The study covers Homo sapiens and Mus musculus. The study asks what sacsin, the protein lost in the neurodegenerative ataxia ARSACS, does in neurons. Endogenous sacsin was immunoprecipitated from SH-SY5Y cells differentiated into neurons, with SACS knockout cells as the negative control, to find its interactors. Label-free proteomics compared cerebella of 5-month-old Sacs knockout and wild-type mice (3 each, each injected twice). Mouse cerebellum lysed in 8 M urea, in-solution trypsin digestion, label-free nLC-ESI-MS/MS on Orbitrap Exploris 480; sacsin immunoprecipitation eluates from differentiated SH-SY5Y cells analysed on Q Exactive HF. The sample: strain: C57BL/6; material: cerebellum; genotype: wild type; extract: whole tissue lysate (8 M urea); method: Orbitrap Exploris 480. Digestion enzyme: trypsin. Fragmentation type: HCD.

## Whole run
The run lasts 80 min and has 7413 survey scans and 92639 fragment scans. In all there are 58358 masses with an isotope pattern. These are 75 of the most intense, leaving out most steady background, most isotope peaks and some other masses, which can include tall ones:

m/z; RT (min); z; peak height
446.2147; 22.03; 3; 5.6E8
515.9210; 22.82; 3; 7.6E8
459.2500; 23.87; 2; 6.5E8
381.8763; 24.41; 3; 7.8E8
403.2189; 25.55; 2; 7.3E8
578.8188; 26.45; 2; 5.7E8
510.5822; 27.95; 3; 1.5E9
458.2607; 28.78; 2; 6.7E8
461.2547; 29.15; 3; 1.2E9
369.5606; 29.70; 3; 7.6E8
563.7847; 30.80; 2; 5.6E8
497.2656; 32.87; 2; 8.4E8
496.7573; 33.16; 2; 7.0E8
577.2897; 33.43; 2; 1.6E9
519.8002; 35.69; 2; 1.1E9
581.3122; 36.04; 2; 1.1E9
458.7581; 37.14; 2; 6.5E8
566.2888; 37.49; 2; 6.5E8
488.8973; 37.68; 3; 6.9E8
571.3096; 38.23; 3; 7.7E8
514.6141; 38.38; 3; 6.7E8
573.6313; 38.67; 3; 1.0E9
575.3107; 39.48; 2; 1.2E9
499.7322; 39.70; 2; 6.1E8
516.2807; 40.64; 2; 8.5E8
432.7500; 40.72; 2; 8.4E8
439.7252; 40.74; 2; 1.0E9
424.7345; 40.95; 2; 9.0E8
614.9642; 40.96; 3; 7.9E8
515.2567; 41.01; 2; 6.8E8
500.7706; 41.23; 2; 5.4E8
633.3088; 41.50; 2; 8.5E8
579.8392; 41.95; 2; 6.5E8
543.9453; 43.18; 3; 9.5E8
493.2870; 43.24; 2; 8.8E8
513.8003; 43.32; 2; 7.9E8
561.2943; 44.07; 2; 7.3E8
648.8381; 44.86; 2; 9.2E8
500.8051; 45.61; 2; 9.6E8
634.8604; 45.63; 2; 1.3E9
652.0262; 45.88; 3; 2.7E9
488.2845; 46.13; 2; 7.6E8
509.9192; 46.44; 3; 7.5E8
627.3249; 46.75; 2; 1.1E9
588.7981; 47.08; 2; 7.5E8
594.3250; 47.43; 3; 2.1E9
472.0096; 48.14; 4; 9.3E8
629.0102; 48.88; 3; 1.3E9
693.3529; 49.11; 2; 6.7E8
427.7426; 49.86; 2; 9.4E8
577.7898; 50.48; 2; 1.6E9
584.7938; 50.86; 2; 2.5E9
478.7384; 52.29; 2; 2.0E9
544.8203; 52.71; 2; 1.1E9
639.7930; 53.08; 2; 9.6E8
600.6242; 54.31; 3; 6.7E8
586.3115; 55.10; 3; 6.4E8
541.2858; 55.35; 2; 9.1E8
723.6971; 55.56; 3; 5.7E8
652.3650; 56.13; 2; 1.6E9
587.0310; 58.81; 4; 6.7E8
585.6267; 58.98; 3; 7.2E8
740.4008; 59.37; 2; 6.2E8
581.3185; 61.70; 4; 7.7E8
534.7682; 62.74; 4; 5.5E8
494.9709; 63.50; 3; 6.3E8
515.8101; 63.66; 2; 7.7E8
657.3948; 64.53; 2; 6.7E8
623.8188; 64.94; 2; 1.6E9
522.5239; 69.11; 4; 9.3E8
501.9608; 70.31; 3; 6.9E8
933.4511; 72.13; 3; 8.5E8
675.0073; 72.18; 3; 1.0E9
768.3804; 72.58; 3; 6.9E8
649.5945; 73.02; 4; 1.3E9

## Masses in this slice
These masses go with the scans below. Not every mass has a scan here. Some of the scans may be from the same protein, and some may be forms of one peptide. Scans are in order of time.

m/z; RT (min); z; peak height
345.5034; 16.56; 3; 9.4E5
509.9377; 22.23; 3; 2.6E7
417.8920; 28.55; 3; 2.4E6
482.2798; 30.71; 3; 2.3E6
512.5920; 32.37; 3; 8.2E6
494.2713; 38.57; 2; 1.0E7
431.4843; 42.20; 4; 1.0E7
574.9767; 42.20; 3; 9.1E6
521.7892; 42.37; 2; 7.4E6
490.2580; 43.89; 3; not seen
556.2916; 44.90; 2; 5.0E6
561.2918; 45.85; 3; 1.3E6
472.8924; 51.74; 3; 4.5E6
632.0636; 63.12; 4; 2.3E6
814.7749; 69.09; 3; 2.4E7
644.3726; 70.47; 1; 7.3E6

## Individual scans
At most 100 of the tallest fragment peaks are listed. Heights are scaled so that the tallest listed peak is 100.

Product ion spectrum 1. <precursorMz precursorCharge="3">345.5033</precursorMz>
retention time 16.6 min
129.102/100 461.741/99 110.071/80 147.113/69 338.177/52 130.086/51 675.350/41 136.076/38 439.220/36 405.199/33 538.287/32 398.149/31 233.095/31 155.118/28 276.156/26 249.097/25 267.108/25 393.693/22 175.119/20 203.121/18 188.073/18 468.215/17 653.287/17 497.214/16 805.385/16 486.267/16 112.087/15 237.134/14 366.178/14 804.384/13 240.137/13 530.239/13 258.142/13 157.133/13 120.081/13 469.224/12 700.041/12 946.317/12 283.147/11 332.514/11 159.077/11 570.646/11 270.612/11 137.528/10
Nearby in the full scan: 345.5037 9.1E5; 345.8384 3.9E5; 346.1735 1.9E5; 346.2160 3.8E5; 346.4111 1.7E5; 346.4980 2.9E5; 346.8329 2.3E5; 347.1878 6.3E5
Fragment assignments:
147.113 → y1 +K
276.156 → y2 +E
439.220 → y3 +Y
538.287 → y4 +V
675.350 → y5 +H
338.177 → y5^2
804.384 → y6 +E
468.215 → y7^2 +M
497.214 → b4
129.102 → y1-H2O
130.086 → y1-NH3
258.142 → y2-H2O
393.693 → y6-H2O^2
203.121 → a2
469.224 → a4
237.134 → int. HV
249.097 → int. EH-H2O
267.108 → int. EH
366.178 → int. EHV
398.149 → int. MEH
110.071 → immonium H
136.076 → immonium Y
Best match: VMEHVYEK
P(correct): 0.99

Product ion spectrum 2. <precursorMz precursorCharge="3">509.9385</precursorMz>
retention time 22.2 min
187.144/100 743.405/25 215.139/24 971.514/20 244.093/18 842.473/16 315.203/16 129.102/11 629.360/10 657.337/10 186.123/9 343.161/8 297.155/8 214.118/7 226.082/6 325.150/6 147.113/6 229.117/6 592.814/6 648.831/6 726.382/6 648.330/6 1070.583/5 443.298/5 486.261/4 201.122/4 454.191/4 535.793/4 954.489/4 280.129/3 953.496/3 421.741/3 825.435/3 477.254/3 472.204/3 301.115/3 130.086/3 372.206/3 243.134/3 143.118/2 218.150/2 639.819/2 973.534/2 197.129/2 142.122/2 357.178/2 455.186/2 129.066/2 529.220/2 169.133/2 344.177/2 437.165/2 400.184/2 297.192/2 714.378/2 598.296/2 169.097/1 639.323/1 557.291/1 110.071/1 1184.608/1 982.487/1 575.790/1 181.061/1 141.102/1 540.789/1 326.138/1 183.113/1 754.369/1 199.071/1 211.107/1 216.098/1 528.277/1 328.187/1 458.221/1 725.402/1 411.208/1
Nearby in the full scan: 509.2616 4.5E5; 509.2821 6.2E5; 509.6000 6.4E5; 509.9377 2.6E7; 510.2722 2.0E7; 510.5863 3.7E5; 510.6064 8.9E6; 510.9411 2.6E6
Fragment assignments:
147.113 → y1 +K
218.150 → y2 +A
315.203 → y3 +P
443.298 → y4 +K
629.360 → y6 +GE
743.405 → y7 +N
372.206 → y7^2
842.473 → y8 +V
421.741 → y8^2
971.514 → y9 +E
486.261 → y9^2
1070.583 → y10 +V
535.793 → y10^2
592.814 → y11^2 +N
657.337 → y12^2 +E
215.139 → b2 +TL
344.177 → b3 +E
458.221 → b4 +N
557.291 → b5 +V
129.102 → y1-H2O
130.086 → y1-NH3
201.122 → y2-NH3
297.192 → y3-H2O
725.402 → y7-H2O
726.382 → y7-NH3
825.435 → y8-NH3
953.496 → y9-H2O
954.489 → y9-NH3
477.254 → y9-H2O^2
648.330 → y12-H2O^2
648.831 → y12-NH3^2
197.129 → b2-H2O
598.296 → b11-H2O^2
187.144 → a2
141.102 → int. PA-CO
169.097 → int. PA
186.123 → int. NV-CO
211.107 → int. VE-H2O
214.118 → int. NV
216.098 → int. EN-CO
226.082 → int. EN-H2O
229.117 → int. VE
243.134 → int. LE
244.093 → int. EN
301.115 → int. NGE
325.150 → int. ENV-H2O
328.187 → int. VEV
343.161 → int. ENV
357.178 → int. LEN
400.184 → int. EVNG
472.204 → int. ENVE
Best match: TLENVEVNGEKPAK
P(correct): 0.99

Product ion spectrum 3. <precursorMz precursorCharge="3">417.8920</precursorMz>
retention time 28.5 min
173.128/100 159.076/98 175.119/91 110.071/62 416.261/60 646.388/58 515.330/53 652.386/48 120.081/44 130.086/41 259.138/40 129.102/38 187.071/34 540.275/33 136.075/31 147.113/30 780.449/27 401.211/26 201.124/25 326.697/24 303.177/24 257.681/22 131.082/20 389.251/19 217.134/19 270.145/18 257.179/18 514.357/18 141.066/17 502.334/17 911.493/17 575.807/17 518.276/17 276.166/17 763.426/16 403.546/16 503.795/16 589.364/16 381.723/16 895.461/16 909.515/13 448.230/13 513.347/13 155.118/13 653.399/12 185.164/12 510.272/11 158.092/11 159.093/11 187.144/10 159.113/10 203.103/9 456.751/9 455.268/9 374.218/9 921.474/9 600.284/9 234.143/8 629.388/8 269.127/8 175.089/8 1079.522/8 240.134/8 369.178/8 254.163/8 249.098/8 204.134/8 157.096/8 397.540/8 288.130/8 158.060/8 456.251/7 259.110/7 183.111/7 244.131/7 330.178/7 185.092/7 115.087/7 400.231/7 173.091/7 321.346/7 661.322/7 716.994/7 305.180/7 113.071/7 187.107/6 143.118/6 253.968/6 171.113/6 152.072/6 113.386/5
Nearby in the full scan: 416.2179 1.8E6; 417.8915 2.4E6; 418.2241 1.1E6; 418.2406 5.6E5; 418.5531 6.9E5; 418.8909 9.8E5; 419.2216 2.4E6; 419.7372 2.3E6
Fragment assignments:
175.119 → y1 +R
303.177 → y2 +Q
416.261 → y3 +L
515.330 → y4 +V
652.386 → y5 +H
326.697 → y5^2
780.449 → y6 +Q
911.493 → y7 +M
456.251 → y7^2
575.807 → y10^2 +VS(-h2o)A
201.124 → b2 +TV
270.145 → b3 +S(-h2o)
600.284 → b6 +AMQ
369.178 → b7^2 +H
158.092 → y1-NH3
763.426 → y6-NH3
183.111 → b2-H2O
173.128 → a2
240.134 → int. VS(-h2o)A
110.071 → immonium H
Best match: TVS(-h2o)AMQHVLQR
P(correct): 0.80
Alternatives: T(-h2o)VSAMQHVLQR, probability 0.05
Too few site-determining ions to place the modification firmly.

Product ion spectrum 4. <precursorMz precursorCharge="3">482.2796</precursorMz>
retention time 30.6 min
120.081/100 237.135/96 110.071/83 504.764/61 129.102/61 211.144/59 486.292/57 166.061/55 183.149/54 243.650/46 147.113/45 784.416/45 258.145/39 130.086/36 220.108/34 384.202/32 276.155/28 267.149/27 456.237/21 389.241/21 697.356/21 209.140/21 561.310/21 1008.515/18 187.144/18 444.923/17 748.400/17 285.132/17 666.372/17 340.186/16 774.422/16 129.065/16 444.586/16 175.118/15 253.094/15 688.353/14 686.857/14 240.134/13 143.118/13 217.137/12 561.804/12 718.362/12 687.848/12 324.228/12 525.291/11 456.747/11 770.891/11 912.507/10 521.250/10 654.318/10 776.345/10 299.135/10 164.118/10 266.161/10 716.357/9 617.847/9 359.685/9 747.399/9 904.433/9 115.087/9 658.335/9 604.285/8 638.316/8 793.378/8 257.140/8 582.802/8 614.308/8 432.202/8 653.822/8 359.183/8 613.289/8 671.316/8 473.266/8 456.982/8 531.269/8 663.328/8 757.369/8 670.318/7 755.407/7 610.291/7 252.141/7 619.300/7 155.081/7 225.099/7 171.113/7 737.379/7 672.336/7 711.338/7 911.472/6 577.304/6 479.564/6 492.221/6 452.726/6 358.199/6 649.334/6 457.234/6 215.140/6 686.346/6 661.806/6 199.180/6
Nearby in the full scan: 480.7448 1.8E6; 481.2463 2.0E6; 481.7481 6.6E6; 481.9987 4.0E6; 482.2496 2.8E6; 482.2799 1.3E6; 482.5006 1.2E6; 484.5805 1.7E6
Fragment assignments:
147.113 → y1 +K
911.472 → y8
456.237 → y8^2
1008.515 → y9 +P
504.764 → y9^2
561.310 → y10^2 +L
617.847 → y11^2 +L
666.372 → y12^2 +P
444.586 → y12^3
211.144 → b2 +LP
324.228 → b3 +L
129.102 → y1-H2O
130.086 → y1-NH3
183.149 → a2
110.071 → immonium H
444.923 → y12^3 M+1
Best match: LPLLPHEVRGADK
P(correct): 0.99
Probably co-isolated: VHFFTQDHKPSNPLEK [z=4] - b2 237.135, y2 276.155, b3 384.202, y3 389.241, y4 486.292, b4 531.269, y7 784.416, y8 912.507

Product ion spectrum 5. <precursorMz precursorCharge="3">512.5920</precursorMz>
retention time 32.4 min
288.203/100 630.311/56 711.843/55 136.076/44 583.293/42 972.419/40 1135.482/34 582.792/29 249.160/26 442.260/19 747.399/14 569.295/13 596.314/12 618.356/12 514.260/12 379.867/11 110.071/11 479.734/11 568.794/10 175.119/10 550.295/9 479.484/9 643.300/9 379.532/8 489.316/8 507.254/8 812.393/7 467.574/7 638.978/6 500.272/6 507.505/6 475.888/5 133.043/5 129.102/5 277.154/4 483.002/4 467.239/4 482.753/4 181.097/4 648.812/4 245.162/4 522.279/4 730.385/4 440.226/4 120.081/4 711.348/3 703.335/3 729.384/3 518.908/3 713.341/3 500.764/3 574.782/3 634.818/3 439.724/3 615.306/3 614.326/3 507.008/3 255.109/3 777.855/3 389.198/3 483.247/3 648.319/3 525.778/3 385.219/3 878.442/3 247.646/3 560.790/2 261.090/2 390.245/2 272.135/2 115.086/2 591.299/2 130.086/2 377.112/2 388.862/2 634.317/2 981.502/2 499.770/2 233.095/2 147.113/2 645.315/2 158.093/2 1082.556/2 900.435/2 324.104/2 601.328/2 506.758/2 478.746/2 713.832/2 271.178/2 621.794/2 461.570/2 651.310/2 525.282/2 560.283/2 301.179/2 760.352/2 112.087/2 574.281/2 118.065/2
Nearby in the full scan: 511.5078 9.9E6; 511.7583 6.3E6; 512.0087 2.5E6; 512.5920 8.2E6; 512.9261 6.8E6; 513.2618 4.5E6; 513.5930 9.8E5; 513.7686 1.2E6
Fragment assignments:
175.119 → y1 +R
288.203 → y2 +I
614.326 → y5 +NPD
442.260 → y7^2 +LR
499.770 → y8^2 +D
550.295 → y9^2 +T
630.311 → y10^2 +C(cam)
711.843 → y11^2 +Y
277.154 → b2 +IY
158.093 → y1-NH3
271.178 → y2-NH3
385.219 → y3-H2O
596.314 → y5-H2O
981.502 → y8-NH3
1082.556 → y9-NH3
621.794 → y10-NH3^2
703.335 → y11-NH3^2
249.160 → a2
324.104 → int. YC(cam)
377.112 → int. C(cam)TD
112.087 → immonium R-NH3
133.043 → immonium C(cam)
136.076 → immonium Y
Best match: IYC(cam)TDLRNPDIR
P(correct): 0.99

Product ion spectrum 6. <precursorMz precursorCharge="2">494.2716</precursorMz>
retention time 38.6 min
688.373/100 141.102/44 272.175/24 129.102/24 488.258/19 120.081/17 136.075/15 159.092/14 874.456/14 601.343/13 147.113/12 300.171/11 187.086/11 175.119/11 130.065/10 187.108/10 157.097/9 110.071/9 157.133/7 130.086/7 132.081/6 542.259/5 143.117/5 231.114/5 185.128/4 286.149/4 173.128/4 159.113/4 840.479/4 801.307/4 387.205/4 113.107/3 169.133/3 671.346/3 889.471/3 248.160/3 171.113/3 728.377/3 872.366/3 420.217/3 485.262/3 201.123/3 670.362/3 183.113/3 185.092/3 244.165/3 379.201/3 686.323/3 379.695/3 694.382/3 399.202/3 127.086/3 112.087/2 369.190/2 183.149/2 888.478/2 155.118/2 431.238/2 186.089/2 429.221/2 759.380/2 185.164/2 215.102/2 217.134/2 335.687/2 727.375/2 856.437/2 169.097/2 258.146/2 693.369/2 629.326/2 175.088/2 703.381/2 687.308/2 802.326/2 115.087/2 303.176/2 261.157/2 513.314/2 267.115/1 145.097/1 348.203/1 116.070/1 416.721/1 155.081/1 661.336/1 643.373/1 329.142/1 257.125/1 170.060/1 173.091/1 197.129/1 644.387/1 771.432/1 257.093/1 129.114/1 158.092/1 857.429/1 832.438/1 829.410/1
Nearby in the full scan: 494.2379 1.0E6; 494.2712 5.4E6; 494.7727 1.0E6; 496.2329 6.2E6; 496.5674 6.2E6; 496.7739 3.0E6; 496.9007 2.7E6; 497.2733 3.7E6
Fragment assignments:
175.119 → y1 +R
303.176 → y2 +Q
431.238 → y3 +Q
488.258 → y4 +G
601.343 → y5 +L
688.373 → y6 +S
874.456 → y7 +W
300.171 → b2 +LW
387.205 → b3 +S
158.092 → y1-NH3
286.149 → y2-NH3
670.362 → y6-H2O
671.346 → y6-NH3
335.687 → y6-H2O^2
856.437 → y7-H2O
857.429 → y7-NH3
429.221 → y7-NH3^2
369.190 → b3-H2O
272.175 → a2
485.262 → prec-H2O^2
143.117 → int. LG-CO
171.113 → int. LG
173.128 → int. SL-CO
183.113 → int. SL-H2O
186.089 → int. GQ
201.123 → int. SL
257.125 → int. QQ
258.146 → int. SLG
112.087 → immonium R-NH3
129.114 → immonium R
159.092 → immonium W
Best match: LWSLGQQR
P(correct): 0.99

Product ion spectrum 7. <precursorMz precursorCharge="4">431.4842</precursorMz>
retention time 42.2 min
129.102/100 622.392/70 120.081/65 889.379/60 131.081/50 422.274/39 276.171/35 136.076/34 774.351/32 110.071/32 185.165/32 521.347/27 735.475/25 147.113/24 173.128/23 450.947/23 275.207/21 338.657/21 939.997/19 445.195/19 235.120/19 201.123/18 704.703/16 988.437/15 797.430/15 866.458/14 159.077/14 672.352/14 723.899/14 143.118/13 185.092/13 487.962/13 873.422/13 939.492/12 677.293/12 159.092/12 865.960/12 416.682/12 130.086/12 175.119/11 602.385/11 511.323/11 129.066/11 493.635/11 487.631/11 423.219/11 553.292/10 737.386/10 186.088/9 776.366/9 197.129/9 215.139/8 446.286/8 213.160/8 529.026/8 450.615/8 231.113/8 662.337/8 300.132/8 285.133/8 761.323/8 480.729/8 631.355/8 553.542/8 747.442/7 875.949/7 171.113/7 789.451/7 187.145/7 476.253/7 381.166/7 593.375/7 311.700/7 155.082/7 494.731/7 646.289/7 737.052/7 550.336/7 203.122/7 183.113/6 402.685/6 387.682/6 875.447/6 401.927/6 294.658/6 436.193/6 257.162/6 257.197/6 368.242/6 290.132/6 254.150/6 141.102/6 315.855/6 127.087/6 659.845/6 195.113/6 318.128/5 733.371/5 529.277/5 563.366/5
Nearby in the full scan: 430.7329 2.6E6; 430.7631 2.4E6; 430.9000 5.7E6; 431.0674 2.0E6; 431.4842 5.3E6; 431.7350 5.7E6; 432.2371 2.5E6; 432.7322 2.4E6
Fragment assignments:
147.113 → y1 +K
275.207 → y2 +K
422.274 → y3 +F
521.347 → y4 +V
622.392 → y5 +T
311.700 → y5^2
735.475 → y6 +I
368.242 → y6^2
446.286 → y8^2 +GV
761.323 → b7
381.166 → b7^2
416.682 → b8^2 +A
889.379 → b9 +G
445.195 → b9^2
988.437 → b10 +V
494.731 → b10^2
129.102 → y1-H2O
130.086 → y1-NH3
257.197 → y2-H2O
436.193 → b9-H2O^2
185.092 → a2
186.088 → int. GAG
120.081 → immonium F
136.076 → immonium Y
Best match: DPDRGYGAGVITVFKK
P(correct): 0.99

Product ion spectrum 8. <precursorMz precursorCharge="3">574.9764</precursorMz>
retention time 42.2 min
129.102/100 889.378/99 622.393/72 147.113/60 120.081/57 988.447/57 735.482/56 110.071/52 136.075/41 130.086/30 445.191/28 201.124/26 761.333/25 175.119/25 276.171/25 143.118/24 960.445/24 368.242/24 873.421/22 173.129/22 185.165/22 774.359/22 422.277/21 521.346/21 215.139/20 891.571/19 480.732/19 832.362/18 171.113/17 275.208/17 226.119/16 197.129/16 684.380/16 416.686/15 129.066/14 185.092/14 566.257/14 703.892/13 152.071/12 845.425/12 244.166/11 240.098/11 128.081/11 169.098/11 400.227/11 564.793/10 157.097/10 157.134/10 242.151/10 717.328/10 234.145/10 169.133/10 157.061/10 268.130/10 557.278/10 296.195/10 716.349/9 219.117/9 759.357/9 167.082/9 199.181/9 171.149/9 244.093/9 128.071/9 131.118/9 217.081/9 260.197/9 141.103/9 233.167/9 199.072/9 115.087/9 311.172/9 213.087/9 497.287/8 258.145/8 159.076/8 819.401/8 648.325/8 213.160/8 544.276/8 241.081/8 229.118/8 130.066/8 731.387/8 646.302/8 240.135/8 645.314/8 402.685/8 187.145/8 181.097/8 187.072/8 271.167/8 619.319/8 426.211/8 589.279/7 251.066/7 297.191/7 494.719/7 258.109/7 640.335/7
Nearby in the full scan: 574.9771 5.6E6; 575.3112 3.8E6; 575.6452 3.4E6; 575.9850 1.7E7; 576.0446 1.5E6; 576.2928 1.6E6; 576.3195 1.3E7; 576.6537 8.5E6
The same neutral mass as scan 7, at another charge and at about the same time. Shared peaks include that scan's b10, y1, y2, y3, y4, y5, y6 and y6^2.
Fragment assignments:
147.113 → y1 +K
275.208 → y2 +K
422.277 → y3 +F
521.346 → y4 +V
622.393 → y5 +T
735.482 → y6 +I
368.242 → y6^2
891.571 → y8 +GV
213.087 → b2 +DP
761.333 → b7
832.362 → b8 +A
416.686 → b8^2
889.378 → b9 +G
445.191 → b9^2
988.447 → b10 +V
129.102 → y1-H2O
130.086 → y1-NH3
716.349 → b14-NH3^2
185.092 → a2
129.066 → int. GA
157.097 → int. GV
173.129 → int. TV-CO
185.165 → int. VI-CO
187.145 → int. IT-CO
197.129 → int. IT-H2O
201.124 → int. TV
213.160 → int. VI
215.139 → int. IT
276.171 → int. FK
426.211 → int. PDRG
120.081 → immonium F
136.075 → immonium Y
Best match: DPDRGYGAGVITVFKK
P(correct): 0.99

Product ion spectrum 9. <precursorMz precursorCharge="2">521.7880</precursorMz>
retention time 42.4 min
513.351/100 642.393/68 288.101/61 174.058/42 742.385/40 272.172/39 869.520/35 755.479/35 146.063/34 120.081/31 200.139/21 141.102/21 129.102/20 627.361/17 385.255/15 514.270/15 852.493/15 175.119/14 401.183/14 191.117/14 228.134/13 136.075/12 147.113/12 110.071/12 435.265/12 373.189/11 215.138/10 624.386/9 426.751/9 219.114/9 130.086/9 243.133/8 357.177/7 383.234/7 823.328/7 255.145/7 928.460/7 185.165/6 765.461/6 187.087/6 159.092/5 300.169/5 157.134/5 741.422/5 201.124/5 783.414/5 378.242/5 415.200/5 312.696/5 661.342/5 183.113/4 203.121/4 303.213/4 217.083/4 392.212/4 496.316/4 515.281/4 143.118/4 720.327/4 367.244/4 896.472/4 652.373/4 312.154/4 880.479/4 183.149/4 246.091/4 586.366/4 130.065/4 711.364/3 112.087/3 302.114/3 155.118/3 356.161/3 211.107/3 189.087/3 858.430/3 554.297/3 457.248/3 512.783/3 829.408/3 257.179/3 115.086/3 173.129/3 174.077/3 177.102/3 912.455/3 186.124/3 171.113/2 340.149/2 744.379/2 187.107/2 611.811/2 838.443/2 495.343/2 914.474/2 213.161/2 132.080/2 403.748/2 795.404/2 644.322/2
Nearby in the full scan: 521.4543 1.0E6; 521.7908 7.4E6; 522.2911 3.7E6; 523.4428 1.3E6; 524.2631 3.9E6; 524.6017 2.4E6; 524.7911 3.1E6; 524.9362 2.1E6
Fragment assignments:
147.113 → y1 +K
303.213 → y2 +R
513.351 → y4 +PL
257.179 → y4^2
642.393 → y5 +E
755.479 → y6 +L
378.242 → y6^2
869.520 → y7 +N
435.265 → y7^2
174.058 → b1 +(ac)-M
288.101 → b2 +N
401.183 → b3 +L
896.472 → b7
129.102 → y1-H2O
130.086 → y1-NH3
495.343 → y4-H2O
624.386 → y5-H2O
312.696 → y5-H2O^2
852.493 → y7-NH3
426.751 → y7-NH3^2
146.063 → a1
373.189 → a3
512.783 → prec-H2O^2
200.139 → int. NL-CO
215.138 → int. LE-CO
228.134 → int. NL
243.133 → int. LE
357.177 → int. NLE
367.244 → int. PLR
112.087 → immonium R-NH3
Best match: (ac)-MNLEPLRK
P(correct): 0.99

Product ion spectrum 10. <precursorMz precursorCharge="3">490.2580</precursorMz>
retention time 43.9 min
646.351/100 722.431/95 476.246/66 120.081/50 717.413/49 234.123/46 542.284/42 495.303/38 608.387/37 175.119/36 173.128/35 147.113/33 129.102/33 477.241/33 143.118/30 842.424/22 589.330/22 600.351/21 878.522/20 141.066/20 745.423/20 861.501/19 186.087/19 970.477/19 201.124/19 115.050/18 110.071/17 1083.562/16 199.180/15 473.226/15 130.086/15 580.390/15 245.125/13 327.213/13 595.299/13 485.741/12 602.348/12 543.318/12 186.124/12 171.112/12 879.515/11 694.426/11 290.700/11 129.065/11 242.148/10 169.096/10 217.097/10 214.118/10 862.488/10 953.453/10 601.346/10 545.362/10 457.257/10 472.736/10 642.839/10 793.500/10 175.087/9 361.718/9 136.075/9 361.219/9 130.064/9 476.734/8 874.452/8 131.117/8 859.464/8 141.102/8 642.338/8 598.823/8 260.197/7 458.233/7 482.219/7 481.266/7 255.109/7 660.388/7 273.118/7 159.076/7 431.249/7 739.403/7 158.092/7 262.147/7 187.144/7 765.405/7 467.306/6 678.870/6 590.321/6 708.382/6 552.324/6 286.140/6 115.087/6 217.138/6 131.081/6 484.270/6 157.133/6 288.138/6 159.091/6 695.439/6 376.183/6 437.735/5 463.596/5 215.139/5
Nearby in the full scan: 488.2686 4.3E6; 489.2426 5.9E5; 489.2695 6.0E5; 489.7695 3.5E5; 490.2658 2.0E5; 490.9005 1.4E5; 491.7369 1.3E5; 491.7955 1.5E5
Fragment assignments:
147.113 → y1 +K
376.183 → y3 +ND
602.348 → y5 +IL
739.403 → y6 +H
842.424 → y7 +C
970.477 → y8 +Q
485.741 → y8^2
1083.562 → y9 +I
542.284 → y9^2
598.823 → y10^2 +I
642.338 → y11^2 +S
115.050 → b2 +GG
186.087 → b3 +A
273.118 → b4 +S
129.102 → y1-H2O
130.086 → y1-NH3
953.453 → y8-NH3
476.734 → y8-H2O^2
255.109 → b4-H2O
158.092 → a3
245.125 → a4
110.071 → immonium H
642.839 → y11^2 M+1
Best match: GGASIIQCHILNDK
P(correct): 0.99

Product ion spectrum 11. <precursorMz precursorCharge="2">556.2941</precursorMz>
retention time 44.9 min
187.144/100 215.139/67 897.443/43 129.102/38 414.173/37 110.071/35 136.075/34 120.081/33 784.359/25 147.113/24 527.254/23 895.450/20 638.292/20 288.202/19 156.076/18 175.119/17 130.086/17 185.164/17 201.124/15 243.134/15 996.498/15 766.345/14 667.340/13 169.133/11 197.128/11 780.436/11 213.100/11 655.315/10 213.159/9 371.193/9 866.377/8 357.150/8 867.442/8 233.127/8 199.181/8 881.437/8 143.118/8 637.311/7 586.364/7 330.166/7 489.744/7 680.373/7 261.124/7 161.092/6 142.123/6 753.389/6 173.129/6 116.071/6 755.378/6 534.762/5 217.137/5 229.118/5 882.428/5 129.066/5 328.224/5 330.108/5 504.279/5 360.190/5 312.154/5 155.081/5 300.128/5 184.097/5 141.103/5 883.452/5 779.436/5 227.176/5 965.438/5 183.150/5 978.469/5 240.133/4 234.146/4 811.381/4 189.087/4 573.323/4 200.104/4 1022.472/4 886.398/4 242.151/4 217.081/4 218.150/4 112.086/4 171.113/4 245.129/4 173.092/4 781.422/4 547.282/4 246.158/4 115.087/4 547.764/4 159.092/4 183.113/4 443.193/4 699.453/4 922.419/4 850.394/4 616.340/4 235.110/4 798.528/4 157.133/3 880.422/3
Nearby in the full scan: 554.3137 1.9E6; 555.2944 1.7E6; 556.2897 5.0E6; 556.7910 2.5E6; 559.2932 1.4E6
Fragment assignments:
156.076 → y1 +H
213.100 → y2 +G
300.128 → y3 +S
357.150 → y4 +G
414.173 → y5 +G
527.254 → y6 +L
655.315 → y7 +Q
784.359 → y8 +E
897.443 → y9 +L
215.139 → b2 +TL
328.224 → b3 +L
637.311 → y7-H2O
638.292 → y7-NH3
766.345 → y8-H2O
880.422 → y9-NH3
197.128 → b2-H2O
187.144 → a2
547.282 → prec-H2O^2
143.118 → int. LG-CO
171.113 → int. LG
199.181 → int. LL-CO
227.176 → int. LL
242.151 → int. QL
243.134 → int. LE
371.193 → int. LEQ
110.071 → immonium H
Best match: TLLEQLGGSGH
P(correct): 0.90

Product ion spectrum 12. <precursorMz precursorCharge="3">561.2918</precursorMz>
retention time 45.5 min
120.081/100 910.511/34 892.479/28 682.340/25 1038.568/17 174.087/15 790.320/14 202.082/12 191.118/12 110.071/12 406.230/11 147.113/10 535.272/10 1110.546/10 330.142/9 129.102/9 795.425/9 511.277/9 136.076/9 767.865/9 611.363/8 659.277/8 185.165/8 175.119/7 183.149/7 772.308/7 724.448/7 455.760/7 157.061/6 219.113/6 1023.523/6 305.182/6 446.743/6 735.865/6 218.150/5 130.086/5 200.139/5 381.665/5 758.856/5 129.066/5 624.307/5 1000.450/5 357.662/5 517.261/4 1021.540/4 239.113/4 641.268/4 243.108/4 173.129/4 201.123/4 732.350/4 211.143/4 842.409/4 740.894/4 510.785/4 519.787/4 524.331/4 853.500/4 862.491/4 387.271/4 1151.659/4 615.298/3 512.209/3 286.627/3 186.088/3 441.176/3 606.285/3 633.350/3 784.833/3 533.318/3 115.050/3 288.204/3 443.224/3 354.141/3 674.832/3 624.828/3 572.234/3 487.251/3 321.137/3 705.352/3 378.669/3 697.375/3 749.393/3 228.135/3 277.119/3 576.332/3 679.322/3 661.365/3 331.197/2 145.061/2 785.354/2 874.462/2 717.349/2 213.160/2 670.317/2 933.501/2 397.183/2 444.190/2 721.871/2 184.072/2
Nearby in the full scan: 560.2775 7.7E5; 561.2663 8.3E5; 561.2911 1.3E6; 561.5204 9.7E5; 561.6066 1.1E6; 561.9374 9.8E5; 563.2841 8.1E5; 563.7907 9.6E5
Fragment assignments:
175.119 → y1 +R
288.204 → y2 +I
387.271 → y3 +V
524.331 → y4 +H
611.363 → y5 +S
724.448 → y6 +L
853.500 → y7 +E
910.511 → y8 +G
455.760 → y8^2
1038.568 → y9 +Q
519.787 → y9^2
1151.659 → y10 +L
576.332 → y10^2
633.350 → y11^2 +N
697.375 → y13^2 +GA
740.894 → y14^2 +S
202.082 → b2 +NS
1021.540 → y9-NH3
510.785 → y9-H2O^2
511.277 → y9-NH3^2
184.072 → b2-H2O
174.087 → a2
243.108 → int. GAN
330.142 → int. SGAN
110.071 → immonium H
Best match: NSSGANLQGELSHVIR
P(correct): 0.99
Probably co-isolated: FADTHSMPLFETSAK [z=3] - y1 147.113, y2 218.150, b2 219.113, y3 305.182, y4 406.230, y5 535.272, b6 659.277, y6 682.340, b7 790.320, y7 795.425, y8 892.479, b9 1000.450, y9 1023.523, y10 1110.546

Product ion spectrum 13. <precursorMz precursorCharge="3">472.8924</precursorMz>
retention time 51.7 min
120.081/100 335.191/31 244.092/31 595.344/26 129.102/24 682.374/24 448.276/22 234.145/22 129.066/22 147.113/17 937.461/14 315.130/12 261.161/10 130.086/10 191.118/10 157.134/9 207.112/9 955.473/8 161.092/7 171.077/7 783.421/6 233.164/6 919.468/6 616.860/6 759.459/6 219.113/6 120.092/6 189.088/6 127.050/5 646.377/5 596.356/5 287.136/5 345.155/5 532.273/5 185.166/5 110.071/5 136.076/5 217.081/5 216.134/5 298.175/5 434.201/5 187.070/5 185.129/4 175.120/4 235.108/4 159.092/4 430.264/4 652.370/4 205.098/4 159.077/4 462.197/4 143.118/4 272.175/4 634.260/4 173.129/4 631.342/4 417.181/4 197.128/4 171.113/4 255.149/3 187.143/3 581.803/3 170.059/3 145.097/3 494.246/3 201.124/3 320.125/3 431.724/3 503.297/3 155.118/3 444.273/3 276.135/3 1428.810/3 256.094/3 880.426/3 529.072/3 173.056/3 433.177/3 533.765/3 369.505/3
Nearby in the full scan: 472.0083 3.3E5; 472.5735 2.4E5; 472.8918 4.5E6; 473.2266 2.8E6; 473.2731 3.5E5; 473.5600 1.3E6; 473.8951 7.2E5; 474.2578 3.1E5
Fragment assignments:
147.113 → y1 +K
234.145 → y2 +S
335.191 → y3 +T
448.276 → y4 +L
595.344 → y5 +F
298.175 → y5^2
682.374 → y6 +S
783.421 → y7 +T
955.473 → y9 +GD
129.066 → b2 +AG
244.092 → b3 +D
315.130 → b4 +A
462.197 → b5 +F
129.102 → y1-H2O
130.086 → y1-NH3
216.134 → y2-H2O
159.092 → y3-H2O^2
430.264 → y4-H2O
937.461 → y9-H2O
287.136 → a4
434.201 → a5
159.077 → int. DA-CO
161.092 → int. TS-CO
171.077 → int. TS-H2O
173.056 → int. GD
187.070 → int. DA
189.088 → int. TS
191.118 → int. AF-CO
205.098 → int. FG
207.112 → int. SF-CO
217.081 → int. DT
219.113 → int. AF
233.164 → int. FL-CO
235.108 → int. SF
261.161 → int. FL
276.135 → int. AFG
320.125 → int. FGD
120.081 → immonium F
Best match: AGDAFGDTSFLTSK
P(correct): 0.99

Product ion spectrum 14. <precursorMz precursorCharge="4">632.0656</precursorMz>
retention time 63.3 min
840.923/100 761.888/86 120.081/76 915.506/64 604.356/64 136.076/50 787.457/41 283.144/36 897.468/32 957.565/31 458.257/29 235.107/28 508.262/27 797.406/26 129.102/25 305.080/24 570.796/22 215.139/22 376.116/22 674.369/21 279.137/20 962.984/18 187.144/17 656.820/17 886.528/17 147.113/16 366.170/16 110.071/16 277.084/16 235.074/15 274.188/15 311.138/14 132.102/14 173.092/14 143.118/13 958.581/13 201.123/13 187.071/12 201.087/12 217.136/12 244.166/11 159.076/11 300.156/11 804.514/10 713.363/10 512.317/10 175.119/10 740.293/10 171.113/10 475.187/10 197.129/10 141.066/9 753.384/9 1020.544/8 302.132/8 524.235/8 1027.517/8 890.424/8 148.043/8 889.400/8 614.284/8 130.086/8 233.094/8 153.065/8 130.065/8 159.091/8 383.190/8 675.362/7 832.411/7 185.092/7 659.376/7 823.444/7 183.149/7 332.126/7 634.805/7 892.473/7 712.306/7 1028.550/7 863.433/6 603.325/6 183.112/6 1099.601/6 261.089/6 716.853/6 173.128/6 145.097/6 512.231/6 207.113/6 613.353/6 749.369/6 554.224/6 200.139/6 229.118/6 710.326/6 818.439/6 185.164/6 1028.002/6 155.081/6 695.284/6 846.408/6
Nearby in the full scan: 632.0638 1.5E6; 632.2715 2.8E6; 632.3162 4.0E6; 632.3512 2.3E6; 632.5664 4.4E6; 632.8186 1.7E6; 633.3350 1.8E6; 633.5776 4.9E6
Fragment assignments:
175.119 → y1 +R
570.796 → y9^2
656.820 → y11^2 +GD
713.363 → y12^2 +L
761.888 → y13^2 +P
508.262 → y13^3
797.406 → y14^2 +A
840.923 → y15^2 +S
897.468 → y16^2 +I
962.984 → y17^2 +M
187.071 → b2 +AD
300.156 → b3 +L
832.411 → y15-NH3^2
383.190 → b4-H2O
159.076 → a2
302.132 → int. TAE
332.126 → int. AEM
110.071 → immonium H
120.081 → immonium F
Best match: ADLTAEMISAPLGDFRHTMHVGR
P(correct): 0.99

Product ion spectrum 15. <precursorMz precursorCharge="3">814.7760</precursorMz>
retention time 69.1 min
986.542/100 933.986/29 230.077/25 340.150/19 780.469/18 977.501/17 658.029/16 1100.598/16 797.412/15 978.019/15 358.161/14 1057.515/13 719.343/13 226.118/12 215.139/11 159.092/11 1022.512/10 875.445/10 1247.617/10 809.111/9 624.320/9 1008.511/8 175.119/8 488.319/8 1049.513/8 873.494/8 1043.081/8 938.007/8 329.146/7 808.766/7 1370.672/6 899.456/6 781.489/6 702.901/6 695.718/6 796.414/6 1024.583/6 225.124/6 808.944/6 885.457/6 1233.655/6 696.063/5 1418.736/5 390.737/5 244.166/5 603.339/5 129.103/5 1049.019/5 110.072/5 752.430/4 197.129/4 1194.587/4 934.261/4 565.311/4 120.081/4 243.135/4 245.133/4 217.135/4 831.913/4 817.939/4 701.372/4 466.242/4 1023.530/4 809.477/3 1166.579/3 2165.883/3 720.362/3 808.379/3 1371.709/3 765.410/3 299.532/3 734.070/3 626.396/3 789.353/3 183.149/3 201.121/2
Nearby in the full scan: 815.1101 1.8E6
Fragment assignments:
175.119 → y1 +R
626.396 → y6
780.469 → y8 +PG
390.737 → y8^2
1024.583 → y10 +PF
702.901 → y13^2 +SRH
752.430 → y14^2 +V
873.494 → y16^2 +EL
938.007 → y17^2 +E
986.542 → y18^2 +P
1043.081 → y19^2 +L
1100.598 → y20^2 +D
734.070 → y20^3
243.135 → b2 +EL
358.161 → b3 +D
1418.736 → b12
831.913 → b14^2 +PF
978.019 → y18-NH3^2
225.124 → b2-H2O
340.150 → b3-H2O
808.379 → b7-H2O
977.501 → b18-NH3^2
215.139 → a2
808.766 → prec-H2O^3
809.111 → prec-NH3^3
110.072 → immonium H
120.081 → immonium F
Best match: ELDLPEELVSRHPFPGPGLAIR
P(correct): 0.99

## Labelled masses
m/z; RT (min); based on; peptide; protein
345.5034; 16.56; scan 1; VMEHVYEK; Wdr48
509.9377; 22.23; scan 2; TLENVEVNGEKPAK; Ppid
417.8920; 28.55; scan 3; TVS(-h2o)AMQHVLQR (site uncertain); Pdxk
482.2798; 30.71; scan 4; LPLLPHEVRGADK; Get3
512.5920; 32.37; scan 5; IYC(cam)TDLRNPDIR; Wdr48
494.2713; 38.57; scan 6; LWSLGQQR; Wdr48
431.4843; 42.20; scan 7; DPDRGYGAGVITVFKK; Adprs
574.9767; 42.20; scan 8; DPDRGYGAGVITVFKK; Adprs
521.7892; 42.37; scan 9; (ac)-MNLEPLRK; Cdc16
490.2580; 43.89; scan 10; GGASIIQCHILNDK; Wdr48
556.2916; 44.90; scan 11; TLLEQLGGSGH; Nlrx1
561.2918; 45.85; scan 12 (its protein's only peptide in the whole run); NSSGANLQGELSHVIR; Zzef1 (rests on one peptide)
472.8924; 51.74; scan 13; AGDAFGDTSFLTSK; Cdc42ep4
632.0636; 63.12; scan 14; ADLTAEMISAPLGDFRHTMHVGR; Cdc42ep4
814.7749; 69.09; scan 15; ELDLPEELVSRHPFPGPGLAIR; Gmps
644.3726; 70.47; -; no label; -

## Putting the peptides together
- Scans 1, 5, 6 and 10: 4 peptides of WD repeat-containing protein 48 (Wdr48, Q8BH57). These scans cover residues 236-243, 276-287, 359-372 and 596-603 of its 676 residues.
- Scans 13 and 14: 2 peptides of Cdc42 effector protein 4 (Cdc42ep4, Q9JM96). These scans cover residues 20-56 of its 349 residues.